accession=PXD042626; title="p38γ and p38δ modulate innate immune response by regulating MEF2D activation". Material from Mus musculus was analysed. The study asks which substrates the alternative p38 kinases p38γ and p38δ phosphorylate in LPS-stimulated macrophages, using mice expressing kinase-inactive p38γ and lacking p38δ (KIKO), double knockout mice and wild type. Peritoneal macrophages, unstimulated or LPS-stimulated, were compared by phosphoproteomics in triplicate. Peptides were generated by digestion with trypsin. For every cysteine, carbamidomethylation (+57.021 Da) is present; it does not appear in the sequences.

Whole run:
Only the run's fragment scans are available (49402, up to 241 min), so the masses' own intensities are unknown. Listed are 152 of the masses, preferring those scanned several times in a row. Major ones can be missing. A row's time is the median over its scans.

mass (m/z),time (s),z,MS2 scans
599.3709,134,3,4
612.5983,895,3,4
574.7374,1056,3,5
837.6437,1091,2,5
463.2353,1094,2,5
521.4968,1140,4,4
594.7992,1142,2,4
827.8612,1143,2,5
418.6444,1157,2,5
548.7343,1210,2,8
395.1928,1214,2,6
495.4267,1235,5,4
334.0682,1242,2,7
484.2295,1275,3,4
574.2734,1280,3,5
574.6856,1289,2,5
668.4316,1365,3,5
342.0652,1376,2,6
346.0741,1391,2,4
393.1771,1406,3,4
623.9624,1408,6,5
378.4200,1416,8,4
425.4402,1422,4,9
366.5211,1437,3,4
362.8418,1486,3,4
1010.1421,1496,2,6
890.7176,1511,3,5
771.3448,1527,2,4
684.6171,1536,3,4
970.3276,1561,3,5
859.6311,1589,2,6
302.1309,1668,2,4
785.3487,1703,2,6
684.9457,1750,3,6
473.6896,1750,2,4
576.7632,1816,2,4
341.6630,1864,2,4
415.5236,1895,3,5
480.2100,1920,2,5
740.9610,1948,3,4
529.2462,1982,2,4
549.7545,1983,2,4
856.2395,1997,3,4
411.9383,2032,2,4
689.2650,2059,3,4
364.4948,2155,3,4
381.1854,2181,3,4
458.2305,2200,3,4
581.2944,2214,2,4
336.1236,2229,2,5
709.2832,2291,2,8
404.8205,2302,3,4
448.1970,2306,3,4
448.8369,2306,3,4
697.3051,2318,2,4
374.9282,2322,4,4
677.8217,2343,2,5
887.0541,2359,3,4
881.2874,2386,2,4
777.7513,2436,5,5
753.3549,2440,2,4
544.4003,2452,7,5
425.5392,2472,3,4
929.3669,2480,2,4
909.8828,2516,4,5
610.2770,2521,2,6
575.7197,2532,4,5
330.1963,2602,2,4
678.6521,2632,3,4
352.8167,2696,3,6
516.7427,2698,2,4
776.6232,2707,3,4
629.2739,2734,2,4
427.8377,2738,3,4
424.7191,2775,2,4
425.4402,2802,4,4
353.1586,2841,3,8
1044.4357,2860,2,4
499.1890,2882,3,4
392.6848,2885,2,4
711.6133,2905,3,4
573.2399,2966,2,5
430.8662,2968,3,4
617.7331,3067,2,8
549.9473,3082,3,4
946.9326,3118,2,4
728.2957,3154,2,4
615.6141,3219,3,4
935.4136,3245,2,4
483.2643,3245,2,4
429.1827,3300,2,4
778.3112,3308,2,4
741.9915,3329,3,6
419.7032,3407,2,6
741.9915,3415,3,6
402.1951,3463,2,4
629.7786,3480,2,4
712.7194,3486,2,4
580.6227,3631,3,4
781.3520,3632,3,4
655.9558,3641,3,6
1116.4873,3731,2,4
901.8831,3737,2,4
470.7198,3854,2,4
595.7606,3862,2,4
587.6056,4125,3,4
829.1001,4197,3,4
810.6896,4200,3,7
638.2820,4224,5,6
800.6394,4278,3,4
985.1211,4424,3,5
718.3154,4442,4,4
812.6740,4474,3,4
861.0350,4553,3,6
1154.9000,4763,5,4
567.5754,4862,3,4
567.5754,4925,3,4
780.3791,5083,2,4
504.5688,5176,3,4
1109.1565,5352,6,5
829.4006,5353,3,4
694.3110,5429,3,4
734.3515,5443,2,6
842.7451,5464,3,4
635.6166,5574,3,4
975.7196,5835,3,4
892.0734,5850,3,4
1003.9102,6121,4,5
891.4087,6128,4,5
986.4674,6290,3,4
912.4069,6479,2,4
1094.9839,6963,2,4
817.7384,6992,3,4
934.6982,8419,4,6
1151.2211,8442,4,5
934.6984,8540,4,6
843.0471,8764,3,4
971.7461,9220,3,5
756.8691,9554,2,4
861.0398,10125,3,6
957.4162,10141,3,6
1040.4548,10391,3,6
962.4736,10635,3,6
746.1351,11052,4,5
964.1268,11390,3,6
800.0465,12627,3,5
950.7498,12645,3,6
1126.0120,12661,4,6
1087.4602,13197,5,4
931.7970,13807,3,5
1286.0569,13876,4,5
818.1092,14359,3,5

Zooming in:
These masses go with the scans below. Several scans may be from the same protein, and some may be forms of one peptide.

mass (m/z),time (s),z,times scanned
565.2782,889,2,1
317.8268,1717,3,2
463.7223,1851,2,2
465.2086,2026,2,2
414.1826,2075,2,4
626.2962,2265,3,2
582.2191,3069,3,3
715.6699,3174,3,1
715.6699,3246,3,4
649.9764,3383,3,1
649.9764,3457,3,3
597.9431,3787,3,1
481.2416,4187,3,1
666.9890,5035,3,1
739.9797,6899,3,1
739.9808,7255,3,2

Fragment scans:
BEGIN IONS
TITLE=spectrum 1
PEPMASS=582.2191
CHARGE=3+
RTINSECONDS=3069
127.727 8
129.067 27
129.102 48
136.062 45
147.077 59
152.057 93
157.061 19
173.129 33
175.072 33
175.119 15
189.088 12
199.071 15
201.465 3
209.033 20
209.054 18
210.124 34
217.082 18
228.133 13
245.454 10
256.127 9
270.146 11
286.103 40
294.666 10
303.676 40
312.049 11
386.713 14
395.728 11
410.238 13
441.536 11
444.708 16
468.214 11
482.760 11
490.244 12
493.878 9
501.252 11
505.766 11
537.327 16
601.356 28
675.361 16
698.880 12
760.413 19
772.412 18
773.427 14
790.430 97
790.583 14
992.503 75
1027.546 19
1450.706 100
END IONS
Best candidate: no reliable match

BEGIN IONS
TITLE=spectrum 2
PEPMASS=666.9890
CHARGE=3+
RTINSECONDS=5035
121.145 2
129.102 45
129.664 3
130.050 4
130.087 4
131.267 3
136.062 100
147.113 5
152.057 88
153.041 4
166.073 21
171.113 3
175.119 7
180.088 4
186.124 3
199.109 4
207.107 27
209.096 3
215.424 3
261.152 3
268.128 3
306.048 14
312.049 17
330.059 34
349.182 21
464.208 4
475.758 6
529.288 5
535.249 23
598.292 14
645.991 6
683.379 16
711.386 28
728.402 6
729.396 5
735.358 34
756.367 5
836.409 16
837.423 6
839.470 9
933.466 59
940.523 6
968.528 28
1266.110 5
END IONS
Best candidate: LSRGDS(+79.97)LKEPTSIADSSR, probability 65%; else LS(+79.97)RGDSLKEPTSIADSSR, probability 30%
Positional isomers that this scan does not fully resolve.
Fragment matches (top candidate):
933.466	y9
735.358	y7
968.528	b9-H3PO4
711.386	b7-H3PO4
535.249	y5
349.182	y3
836.409	y8
598.292	b6-H3PO4
839.470	b8-H3PO4
175.119	y1
464.208	y4
268.128	y5^2

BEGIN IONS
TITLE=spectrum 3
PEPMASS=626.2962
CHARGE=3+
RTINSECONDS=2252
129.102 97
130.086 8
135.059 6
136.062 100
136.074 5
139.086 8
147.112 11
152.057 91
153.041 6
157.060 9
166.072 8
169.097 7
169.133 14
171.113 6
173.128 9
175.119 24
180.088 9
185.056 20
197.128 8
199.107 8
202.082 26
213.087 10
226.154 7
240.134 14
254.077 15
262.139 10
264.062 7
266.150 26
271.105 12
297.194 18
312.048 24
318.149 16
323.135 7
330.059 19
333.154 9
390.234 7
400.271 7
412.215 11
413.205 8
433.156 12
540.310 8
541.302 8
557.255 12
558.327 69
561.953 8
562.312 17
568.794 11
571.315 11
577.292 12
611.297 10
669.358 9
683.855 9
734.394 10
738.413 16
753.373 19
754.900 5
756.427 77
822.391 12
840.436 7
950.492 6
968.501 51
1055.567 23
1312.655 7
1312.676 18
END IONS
Best candidate: SNS(+79.97)PVSEKPDPTPAKDK, probability 99%
Fragment matches:
129.102	y1-H2O
756.427	y7
558.327	y5
968.501	y9
202.082	b2
185.056	b2-NH3
1312.676	y12
297.194	int PAK
738.413	y7-H2O
271.105	b3-H3PO4
147.112	y1
611.297	b12-H3PO4^2
262.139	y2
540.310	y5-H2O
541.302	y5-NH3
130.086	y1-NH3
413.205	int PVSE
390.234	y3
950.492	y9-H2O
754.900	y14^2

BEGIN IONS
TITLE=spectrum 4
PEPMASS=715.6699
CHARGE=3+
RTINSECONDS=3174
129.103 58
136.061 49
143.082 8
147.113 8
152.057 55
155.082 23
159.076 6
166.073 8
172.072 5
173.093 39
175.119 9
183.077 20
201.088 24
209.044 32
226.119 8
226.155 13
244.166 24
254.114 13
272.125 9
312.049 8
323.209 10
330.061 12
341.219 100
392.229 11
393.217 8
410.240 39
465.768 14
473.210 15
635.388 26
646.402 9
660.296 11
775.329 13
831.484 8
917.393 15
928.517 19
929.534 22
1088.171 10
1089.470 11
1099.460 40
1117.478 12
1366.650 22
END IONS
Best candidate: EAAADTSGREEPPTPKS(+79.97)PPK, probability 90%
Fragment matches:
341.219	y3
129.103	y1-H2O
1099.460	b11-H2O
410.240	y4-H3PO4
173.093	a2
635.388	y6-H3PO4
201.088	b2
244.166	y2
183.077	b2-H2O
254.114	b3-H2O
226.155	y2-H2O
1117.478	b11
323.209	y3-H2O
272.125	b3
393.217	int PPTP
143.082	int AA
147.113	y1

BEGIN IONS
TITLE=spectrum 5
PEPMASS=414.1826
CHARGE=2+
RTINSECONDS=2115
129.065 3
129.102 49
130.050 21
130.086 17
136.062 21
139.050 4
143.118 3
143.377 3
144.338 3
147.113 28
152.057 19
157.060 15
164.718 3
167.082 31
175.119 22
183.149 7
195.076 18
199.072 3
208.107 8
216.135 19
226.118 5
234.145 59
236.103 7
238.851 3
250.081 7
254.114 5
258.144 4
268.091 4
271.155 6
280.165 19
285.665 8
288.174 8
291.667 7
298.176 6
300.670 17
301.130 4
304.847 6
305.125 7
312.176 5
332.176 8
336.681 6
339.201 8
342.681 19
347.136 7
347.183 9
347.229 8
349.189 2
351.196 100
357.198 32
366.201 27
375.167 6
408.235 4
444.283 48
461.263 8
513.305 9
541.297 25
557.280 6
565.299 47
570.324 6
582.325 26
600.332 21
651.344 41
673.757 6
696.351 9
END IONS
Best candidate: (+42.01)-SSS(+79.97)PLSK, probability 85%; else (+42.01)-SS(+79.97)SPLSK, probability 10%
Positional isomers that this scan does not fully resolve.
Fragment matches (top candidate):
234.145	y2
129.102	y1-H2O
444.283	y4
147.113	y1
130.050	b1
600.332	y6-H3PO4
216.135	y2-H2O
280.165	int PLS-H2O
130.086	y1-NH3
300.670	y6-H3PO4^2
513.305	y5-H3PO4
347.229	y3
298.176	int PLS
199.072	b2-H2O

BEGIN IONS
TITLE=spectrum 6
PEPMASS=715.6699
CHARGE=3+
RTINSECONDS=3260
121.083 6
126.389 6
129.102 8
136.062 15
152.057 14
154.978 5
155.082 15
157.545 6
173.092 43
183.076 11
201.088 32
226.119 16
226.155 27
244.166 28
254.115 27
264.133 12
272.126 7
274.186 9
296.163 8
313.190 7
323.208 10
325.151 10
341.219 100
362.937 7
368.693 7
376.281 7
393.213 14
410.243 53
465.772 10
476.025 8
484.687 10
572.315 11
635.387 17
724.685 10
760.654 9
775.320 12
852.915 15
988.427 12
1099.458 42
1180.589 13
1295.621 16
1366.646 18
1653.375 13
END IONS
Same precursor as scan 4. Recurring here: that scan's b2, b3, y2 and y3.
Best candidate: EAAADTSGREEPPTPKS(+79.97)PPK, probability 90%
Fragment matches:
341.219	y3
410.243	y4-H3PO4
173.092	a2
1099.458	b11-H2O
201.088	b2
244.166	y2
226.155	y2-H2O
254.115	b3-H2O
635.387	y6-H3PO4
393.213	int PPTP
988.427	b10
183.076	b2-H2O
323.208	y3-H2O
325.151	b4-H2O
465.772	y9-H3PO4^2
129.102	y1-H2O
296.163	int PPT
272.126	b3

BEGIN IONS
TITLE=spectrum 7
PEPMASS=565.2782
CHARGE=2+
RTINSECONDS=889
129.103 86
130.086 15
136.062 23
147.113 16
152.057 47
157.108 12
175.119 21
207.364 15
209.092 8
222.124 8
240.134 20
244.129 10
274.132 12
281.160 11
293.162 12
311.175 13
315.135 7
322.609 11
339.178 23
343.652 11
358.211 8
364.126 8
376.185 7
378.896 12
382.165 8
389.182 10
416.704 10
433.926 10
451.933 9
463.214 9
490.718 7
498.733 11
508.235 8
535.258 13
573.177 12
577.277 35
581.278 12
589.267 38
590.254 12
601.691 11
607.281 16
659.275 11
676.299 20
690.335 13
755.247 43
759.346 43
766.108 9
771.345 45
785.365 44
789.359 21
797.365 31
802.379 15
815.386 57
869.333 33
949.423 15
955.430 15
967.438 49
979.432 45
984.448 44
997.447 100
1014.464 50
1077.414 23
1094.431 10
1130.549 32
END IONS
Best candidate: (-17.03)-QKAEADKNDK, probability 70%
Fragment matches:
129.103	y1-H2O
240.134	b2
147.113	y1
130.086	y1-NH3
690.335	y6
311.175	b3
293.162	b3-H2O
244.129	y2-H2O
222.124	b2-H2O
376.185	y3

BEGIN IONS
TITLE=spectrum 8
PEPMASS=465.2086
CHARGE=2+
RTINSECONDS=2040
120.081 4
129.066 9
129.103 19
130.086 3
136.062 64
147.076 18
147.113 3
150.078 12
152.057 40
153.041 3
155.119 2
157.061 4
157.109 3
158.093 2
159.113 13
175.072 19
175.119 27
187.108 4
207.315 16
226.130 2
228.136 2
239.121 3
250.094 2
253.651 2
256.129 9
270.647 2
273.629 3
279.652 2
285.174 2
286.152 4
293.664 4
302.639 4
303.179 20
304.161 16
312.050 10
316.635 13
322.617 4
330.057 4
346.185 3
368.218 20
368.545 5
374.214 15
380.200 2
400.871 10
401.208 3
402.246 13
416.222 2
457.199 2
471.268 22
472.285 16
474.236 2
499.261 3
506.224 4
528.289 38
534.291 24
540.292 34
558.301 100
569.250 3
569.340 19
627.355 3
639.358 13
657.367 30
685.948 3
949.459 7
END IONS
Best candidate: SSVSS(+79.97)VGAR, probability 95%
Fragment matches:
558.301	y6-H3PO4
657.367	y7-H3PO4
175.119	y1
471.268	y5-H3PO4
303.179	y3
175.072	b2
147.076	a2
402.246	y4
256.129	b3-H2O
286.152	y3-NH3
157.061	b2-H2O
569.250	y5
157.109	y1-H2O
416.222	precursor-H3PO4^2
158.093	y1-NH3
228.136	int VGA
279.652	y6-H3PO4^2

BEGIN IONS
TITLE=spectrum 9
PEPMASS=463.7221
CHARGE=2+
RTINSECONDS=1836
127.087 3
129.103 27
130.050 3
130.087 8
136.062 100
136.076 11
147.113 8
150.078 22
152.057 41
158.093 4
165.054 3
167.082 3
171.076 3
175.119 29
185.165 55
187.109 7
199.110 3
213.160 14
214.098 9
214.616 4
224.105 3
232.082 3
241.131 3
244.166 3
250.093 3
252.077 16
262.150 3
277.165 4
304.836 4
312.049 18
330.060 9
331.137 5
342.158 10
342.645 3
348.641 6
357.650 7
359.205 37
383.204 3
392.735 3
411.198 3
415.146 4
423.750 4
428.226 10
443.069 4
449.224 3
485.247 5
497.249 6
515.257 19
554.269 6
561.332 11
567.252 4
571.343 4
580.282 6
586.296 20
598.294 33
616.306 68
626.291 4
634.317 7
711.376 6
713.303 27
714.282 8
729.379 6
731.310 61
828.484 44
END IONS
Best candidate: VLTSS(+79.97)PSR, probability 90%
Fragment matches:
616.306	y6-H3PO4
185.165	a2
359.205	y3
175.119	y1
515.257	y5-H3PO4
213.160	b2
428.226	y4-H3PO4
714.282	y6
348.641	y6-H2O^2
214.616	y4-H3PO4^2
158.093	y1-NH3
262.150	y2

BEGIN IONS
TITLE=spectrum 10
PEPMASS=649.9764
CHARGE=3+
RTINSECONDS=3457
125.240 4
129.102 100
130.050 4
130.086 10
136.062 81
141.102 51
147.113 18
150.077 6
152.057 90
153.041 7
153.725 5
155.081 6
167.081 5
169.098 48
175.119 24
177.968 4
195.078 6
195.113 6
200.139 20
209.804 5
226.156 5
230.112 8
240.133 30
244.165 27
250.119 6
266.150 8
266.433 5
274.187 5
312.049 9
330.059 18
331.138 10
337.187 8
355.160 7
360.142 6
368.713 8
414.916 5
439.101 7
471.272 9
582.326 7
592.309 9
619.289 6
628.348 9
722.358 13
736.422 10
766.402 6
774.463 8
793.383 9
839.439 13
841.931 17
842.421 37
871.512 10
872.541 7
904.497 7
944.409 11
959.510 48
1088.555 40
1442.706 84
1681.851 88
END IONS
Best candidate: APPAAPAADEPGS(+79.97)PGGPPRR, probability 90%
Fragment matches:
1681.851	y18-H3PO4
1442.706	y15-H3PO4
141.102	a2
959.510	y10-H3PO4
169.098	b2
1088.555	y11-H3PO4
240.133	int PAA
175.119	y1
736.422	y7
337.187	b4
266.150	b3
368.713	y7^2
355.160	int PAAD

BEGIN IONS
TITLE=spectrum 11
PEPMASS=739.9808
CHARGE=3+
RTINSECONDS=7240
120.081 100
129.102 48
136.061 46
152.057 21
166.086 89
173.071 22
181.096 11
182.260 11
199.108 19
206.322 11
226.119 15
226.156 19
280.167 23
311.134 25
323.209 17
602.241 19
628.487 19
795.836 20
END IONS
Best candidate: KDSGYYSLTAENSS(+79.97)GSDTQK, probability 10%; else KDSGYYSLTAENSSGS(+79.97)DTQK, probability 10%; else KDSGYYSLTAENS(+79.97)SGSDTQK, probability 10%; else KDSGYYS(+79.97)LTAENSSGSDTQK, probability 5%
Positional isomers that this scan does not fully resolve.
Fragment matches (top candidate):
166.086	b3^2
129.102	y1-H2O
602.241	y11^2
226.119	b2-H2O

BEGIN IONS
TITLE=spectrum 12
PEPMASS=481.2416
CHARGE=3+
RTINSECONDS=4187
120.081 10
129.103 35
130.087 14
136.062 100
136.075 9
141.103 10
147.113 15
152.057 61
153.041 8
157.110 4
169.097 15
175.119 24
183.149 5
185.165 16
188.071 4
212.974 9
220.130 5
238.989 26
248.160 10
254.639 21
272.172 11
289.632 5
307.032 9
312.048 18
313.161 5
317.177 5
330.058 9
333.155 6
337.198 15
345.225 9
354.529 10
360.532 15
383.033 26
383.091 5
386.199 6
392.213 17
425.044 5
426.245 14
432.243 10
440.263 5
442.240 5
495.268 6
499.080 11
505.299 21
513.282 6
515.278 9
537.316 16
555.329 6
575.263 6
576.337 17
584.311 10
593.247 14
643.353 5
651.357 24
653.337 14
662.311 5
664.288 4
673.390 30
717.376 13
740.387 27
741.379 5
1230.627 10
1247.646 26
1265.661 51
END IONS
Best candidate: SRS(+79.97)LSASPALGSTK, probability 65%; else S(+79.97)RSLSASPALGSTK, probability 30%
Positional isomers that this scan does not fully resolve.
Fragment matches (top candidate):
129.103	y1-H2O
673.390	y7
505.299	y5
576.337	y6
392.213	y4
337.198	y7^2
147.113	y1
426.245	b4-H3PO4
130.087	y1-NH3
593.247	b5-H2O
584.311	b6-H3PO4
248.160	y2
513.282	b5-H3PO4
313.161	b3-H3PO4
664.288	b6-H2O

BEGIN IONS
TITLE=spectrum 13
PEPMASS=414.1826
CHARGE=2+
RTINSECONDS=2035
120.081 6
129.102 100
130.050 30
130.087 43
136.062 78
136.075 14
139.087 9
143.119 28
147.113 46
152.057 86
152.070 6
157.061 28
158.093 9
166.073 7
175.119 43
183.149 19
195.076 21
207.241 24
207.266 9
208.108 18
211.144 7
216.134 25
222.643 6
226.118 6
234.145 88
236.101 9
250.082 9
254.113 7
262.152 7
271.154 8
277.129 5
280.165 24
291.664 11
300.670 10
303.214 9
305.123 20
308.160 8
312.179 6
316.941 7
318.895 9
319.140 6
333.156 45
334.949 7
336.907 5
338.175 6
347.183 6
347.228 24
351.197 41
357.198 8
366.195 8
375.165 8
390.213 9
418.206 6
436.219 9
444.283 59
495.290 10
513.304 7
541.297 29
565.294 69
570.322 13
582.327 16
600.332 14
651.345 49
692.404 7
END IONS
Same precursor as scan 5. The peaks in common include scan 5's b1, y1, y2, y3 and y4.
Best candidate: (+42.01)-SSS(+79.97)PLSK, probability 75%; else (+42.01)-SS(+79.97)SPLSK, probability 5%
Positional isomers that this scan does not fully resolve.
Fragment matches (top candidate):
129.102	y1-H2O
234.145	y2
444.283	y4
147.113	y1
130.087	y1-NH3
130.050	b1
216.134	y2-H2O
347.228	y3
600.332	y6-H3PO4
300.670	y6-H3PO4^2
513.304	y5-H3PO4
222.643	y4^2

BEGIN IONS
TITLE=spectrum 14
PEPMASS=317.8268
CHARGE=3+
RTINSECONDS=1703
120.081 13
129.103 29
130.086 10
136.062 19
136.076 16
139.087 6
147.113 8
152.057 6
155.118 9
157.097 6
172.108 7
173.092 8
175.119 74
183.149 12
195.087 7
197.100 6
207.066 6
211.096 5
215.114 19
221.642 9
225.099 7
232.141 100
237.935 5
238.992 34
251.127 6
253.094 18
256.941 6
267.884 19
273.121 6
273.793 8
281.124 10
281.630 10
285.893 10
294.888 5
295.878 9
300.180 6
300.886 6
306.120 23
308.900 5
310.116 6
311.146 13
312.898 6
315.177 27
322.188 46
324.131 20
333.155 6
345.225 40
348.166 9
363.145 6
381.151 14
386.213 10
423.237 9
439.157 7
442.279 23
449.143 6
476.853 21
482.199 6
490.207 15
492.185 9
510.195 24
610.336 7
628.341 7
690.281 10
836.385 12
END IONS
Best candidate: ADHGEPIGR, probability 99%
Fragment matches:
232.141	y2
175.119	y1
345.225	y3
510.195	b5
442.279	y4
306.120	b3-H2O
324.131	b3
215.114	y2-NH3
253.094	int DH
381.151	b4
221.642	y4^2
492.185	b5-H2O
610.336	y6-H2O
195.087	int HG
628.341	y6
439.157	int DHGE
225.099	int DH-CO
482.199	a5
310.116	int DHG
363.145	b4-H2O

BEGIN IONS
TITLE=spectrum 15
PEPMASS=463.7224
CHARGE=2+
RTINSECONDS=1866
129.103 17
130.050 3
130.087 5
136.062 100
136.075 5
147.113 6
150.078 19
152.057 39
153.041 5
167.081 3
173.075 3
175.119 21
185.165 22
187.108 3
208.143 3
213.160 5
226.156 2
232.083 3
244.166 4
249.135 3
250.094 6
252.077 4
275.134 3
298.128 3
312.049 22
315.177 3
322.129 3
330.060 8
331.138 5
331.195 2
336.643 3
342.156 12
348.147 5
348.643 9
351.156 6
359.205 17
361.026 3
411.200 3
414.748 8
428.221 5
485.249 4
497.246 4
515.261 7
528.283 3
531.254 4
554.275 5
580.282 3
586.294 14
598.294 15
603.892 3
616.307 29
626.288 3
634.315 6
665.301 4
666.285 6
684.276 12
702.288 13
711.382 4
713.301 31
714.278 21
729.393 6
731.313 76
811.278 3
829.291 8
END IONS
Same precursor as scan 9 and at about the same time. Shared peaks include that scan's b2, y1, y3 and y6.
Best candidate: VLTSS(+79.97)PSR, probability 85%; else VLTS(+79.97)SPSR, probability 10%
Positional isomers that this scan does not fully resolve.
Fragment matches (top candidate):
616.307	y6-H3PO4
185.165	a2
175.119	y1
714.278	y6
359.205	y3
348.643	y6-H2O^2
515.261	y5-H3PO4
729.393	y7-H3PO4
213.160	b2
428.221	y4-H3PO4

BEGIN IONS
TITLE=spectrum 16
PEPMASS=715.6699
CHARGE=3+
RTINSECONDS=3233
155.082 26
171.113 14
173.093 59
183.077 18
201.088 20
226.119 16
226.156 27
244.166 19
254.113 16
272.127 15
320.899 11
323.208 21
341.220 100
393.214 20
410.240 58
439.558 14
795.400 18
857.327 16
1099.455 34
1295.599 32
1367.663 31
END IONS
Same precursor as scan 4. Recurring here: scan 4's b2, b3, y2 and y3.
Best candidate: EAAADTSGREEPPTPKS(+79.97)PPK, probability 75%; else EAAADTSGREEPPT(+79.97)PKSPPK, probability 10%
Positional isomers that this scan does not fully resolve.
Fragment matches (top candidate):
341.220	y3
173.093	a2
410.240	y4-H3PO4
226.156	y2-H2O
323.208	y3-H2O
393.214	int PPTP
201.088	b2
244.166	y2
183.077	b2-H2O
254.113	b3-H2O
272.127	b3
171.113	y3^2

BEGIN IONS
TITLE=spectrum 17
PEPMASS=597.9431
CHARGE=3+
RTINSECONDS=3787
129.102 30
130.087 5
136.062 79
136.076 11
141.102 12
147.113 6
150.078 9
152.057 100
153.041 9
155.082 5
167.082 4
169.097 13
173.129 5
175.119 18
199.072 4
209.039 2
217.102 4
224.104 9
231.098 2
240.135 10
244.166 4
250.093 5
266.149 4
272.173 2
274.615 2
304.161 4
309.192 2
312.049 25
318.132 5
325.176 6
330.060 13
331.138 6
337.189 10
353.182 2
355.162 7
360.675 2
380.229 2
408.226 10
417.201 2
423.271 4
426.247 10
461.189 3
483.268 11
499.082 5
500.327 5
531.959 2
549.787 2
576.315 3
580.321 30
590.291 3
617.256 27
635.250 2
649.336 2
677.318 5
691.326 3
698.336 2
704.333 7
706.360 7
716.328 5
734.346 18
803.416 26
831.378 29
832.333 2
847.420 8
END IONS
Relative to scan 10, the neutral mass is about 156.10 Da lighter. Shared peaks include scan 10's b2, b3, b4 and y1. Shifted by that mass: that scan's y7 to 580.321 (y6 here).
Best candidate: APPAAPAADEPGS(+79.97)PGGPPR, probability 99%
Fragment matches:
580.321	y6
803.416	y9-H3PO4
175.119	y1
169.097	b2
141.102	a2
483.268	y5
240.135	int PAA
337.189	b4
408.226	b5
426.247	y4
355.162	int PAAD
706.360	y8-H3PO4
325.176	y7-H3PO4^2
266.149	b3
576.315	b7
380.229	a5
309.192	a4
272.173	y2

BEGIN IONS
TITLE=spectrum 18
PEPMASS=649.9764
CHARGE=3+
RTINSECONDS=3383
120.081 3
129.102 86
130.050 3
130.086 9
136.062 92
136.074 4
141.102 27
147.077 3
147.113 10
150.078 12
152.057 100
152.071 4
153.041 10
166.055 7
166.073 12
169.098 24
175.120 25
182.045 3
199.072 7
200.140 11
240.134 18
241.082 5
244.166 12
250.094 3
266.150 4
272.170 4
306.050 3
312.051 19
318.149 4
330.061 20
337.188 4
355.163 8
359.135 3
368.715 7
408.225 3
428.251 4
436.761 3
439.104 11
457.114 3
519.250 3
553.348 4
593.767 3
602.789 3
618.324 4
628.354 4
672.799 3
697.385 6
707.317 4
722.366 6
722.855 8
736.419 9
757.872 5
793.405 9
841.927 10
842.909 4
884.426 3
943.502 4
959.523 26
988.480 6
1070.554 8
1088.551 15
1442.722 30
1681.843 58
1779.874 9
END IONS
The same precursor as scan 10. Recurring here: scan 10's b2, b3, b4, y1, y7 and y7^2.
Best candidate: APPAAPAADEPGS(+79.97)PGGPPRR, probability 90%
Fragment matches:
1681.843	y18-H3PO4
1442.722	y15-H3PO4
141.102	a2
959.523	y10-H3PO4
175.120	y1
169.098	b2
240.134	int PAA
736.419	y7
355.163	int PAAD
368.715	y7^2
988.480	b11
337.188	b4
266.150	b3
408.225	b5

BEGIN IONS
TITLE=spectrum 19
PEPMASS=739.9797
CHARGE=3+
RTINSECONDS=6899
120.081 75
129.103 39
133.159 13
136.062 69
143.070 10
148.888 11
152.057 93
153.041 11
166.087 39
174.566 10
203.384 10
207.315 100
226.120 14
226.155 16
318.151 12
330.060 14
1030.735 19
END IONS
Best candidate: KDSGYYSLTAENSS(+79.97)GSDTQK, probability 10%; else KDSGYYSLTAENS(+79.97)SGSDTQK, probability 10%; else KDSGYYSLTAENSSGS(+79.97)DTQK, probability 10%; else KDSGYYS(+79.97)LTAENSSGSDTQK, probability 5%
Positional isomers that this scan does not fully resolve.
Fragment matches (top candidate):
129.103	y1-H2O
166.087	b3^2
226.120	b2-H2O
318.151	y6^2

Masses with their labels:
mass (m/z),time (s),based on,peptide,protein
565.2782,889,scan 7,(-17.03)-QKAEADKNDK (uncertain),"Hsp90ab1 (or a close relative), if the peptide is right"
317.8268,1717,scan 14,ADHGEPIGR,Hsp90ab1
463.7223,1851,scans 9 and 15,VLTSS(+79.97)PSR,Phldb1
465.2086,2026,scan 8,SSVSS(+79.97)VGAR,Frmd8
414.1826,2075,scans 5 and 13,(+42.01)-SSS(+79.97)PLSK (site uncertain),Uba1
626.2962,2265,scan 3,SNS(+79.97)PVSEKPDPTPAKDK,Zmynd8
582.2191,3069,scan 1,unknown,-
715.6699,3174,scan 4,EAAADTSGREEPPTPKS(+79.97)PPK,Fmnl1
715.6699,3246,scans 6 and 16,EAAADTSGREEPPTPKS(+79.97)PPK,Fmnl1
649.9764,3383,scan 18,APPAAPAADEPGS(+79.97)PGGPPRR,Nhsl3
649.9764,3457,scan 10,APPAAPAADEPGS(+79.97)PGGPPRR,Nhsl3
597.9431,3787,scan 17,APPAAPAADEPGS(+79.97)PGGPPR,Nhsl3
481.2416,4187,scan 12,SRS(+79.97)LSASPALGSTK (site uncertain),Nadk
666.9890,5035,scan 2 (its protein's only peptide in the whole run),LSRGDS(+79.97)LKEPTSIADSSR (site uncertain),Zdhhc5 (rests on one peptide)
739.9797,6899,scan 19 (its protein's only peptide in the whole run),KDSGYYSLTAENSS(+79.97)GSDTQK (only a guess),"Ttn, if the peptide is right (rests on one peptide)"
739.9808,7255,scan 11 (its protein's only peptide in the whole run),KDSGYYSLTAENSS(+79.97)GSDTQK (only a guess),"Ttn, if the peptide is right (rests on one peptide)"

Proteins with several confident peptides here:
- Scans 10, 17 and 18: 2 peptides of Isoform 2 of NHS-like protein 3 (Nhsl3, A2A7S8-2). These scans cover residues 5-24 of its 1070 residues.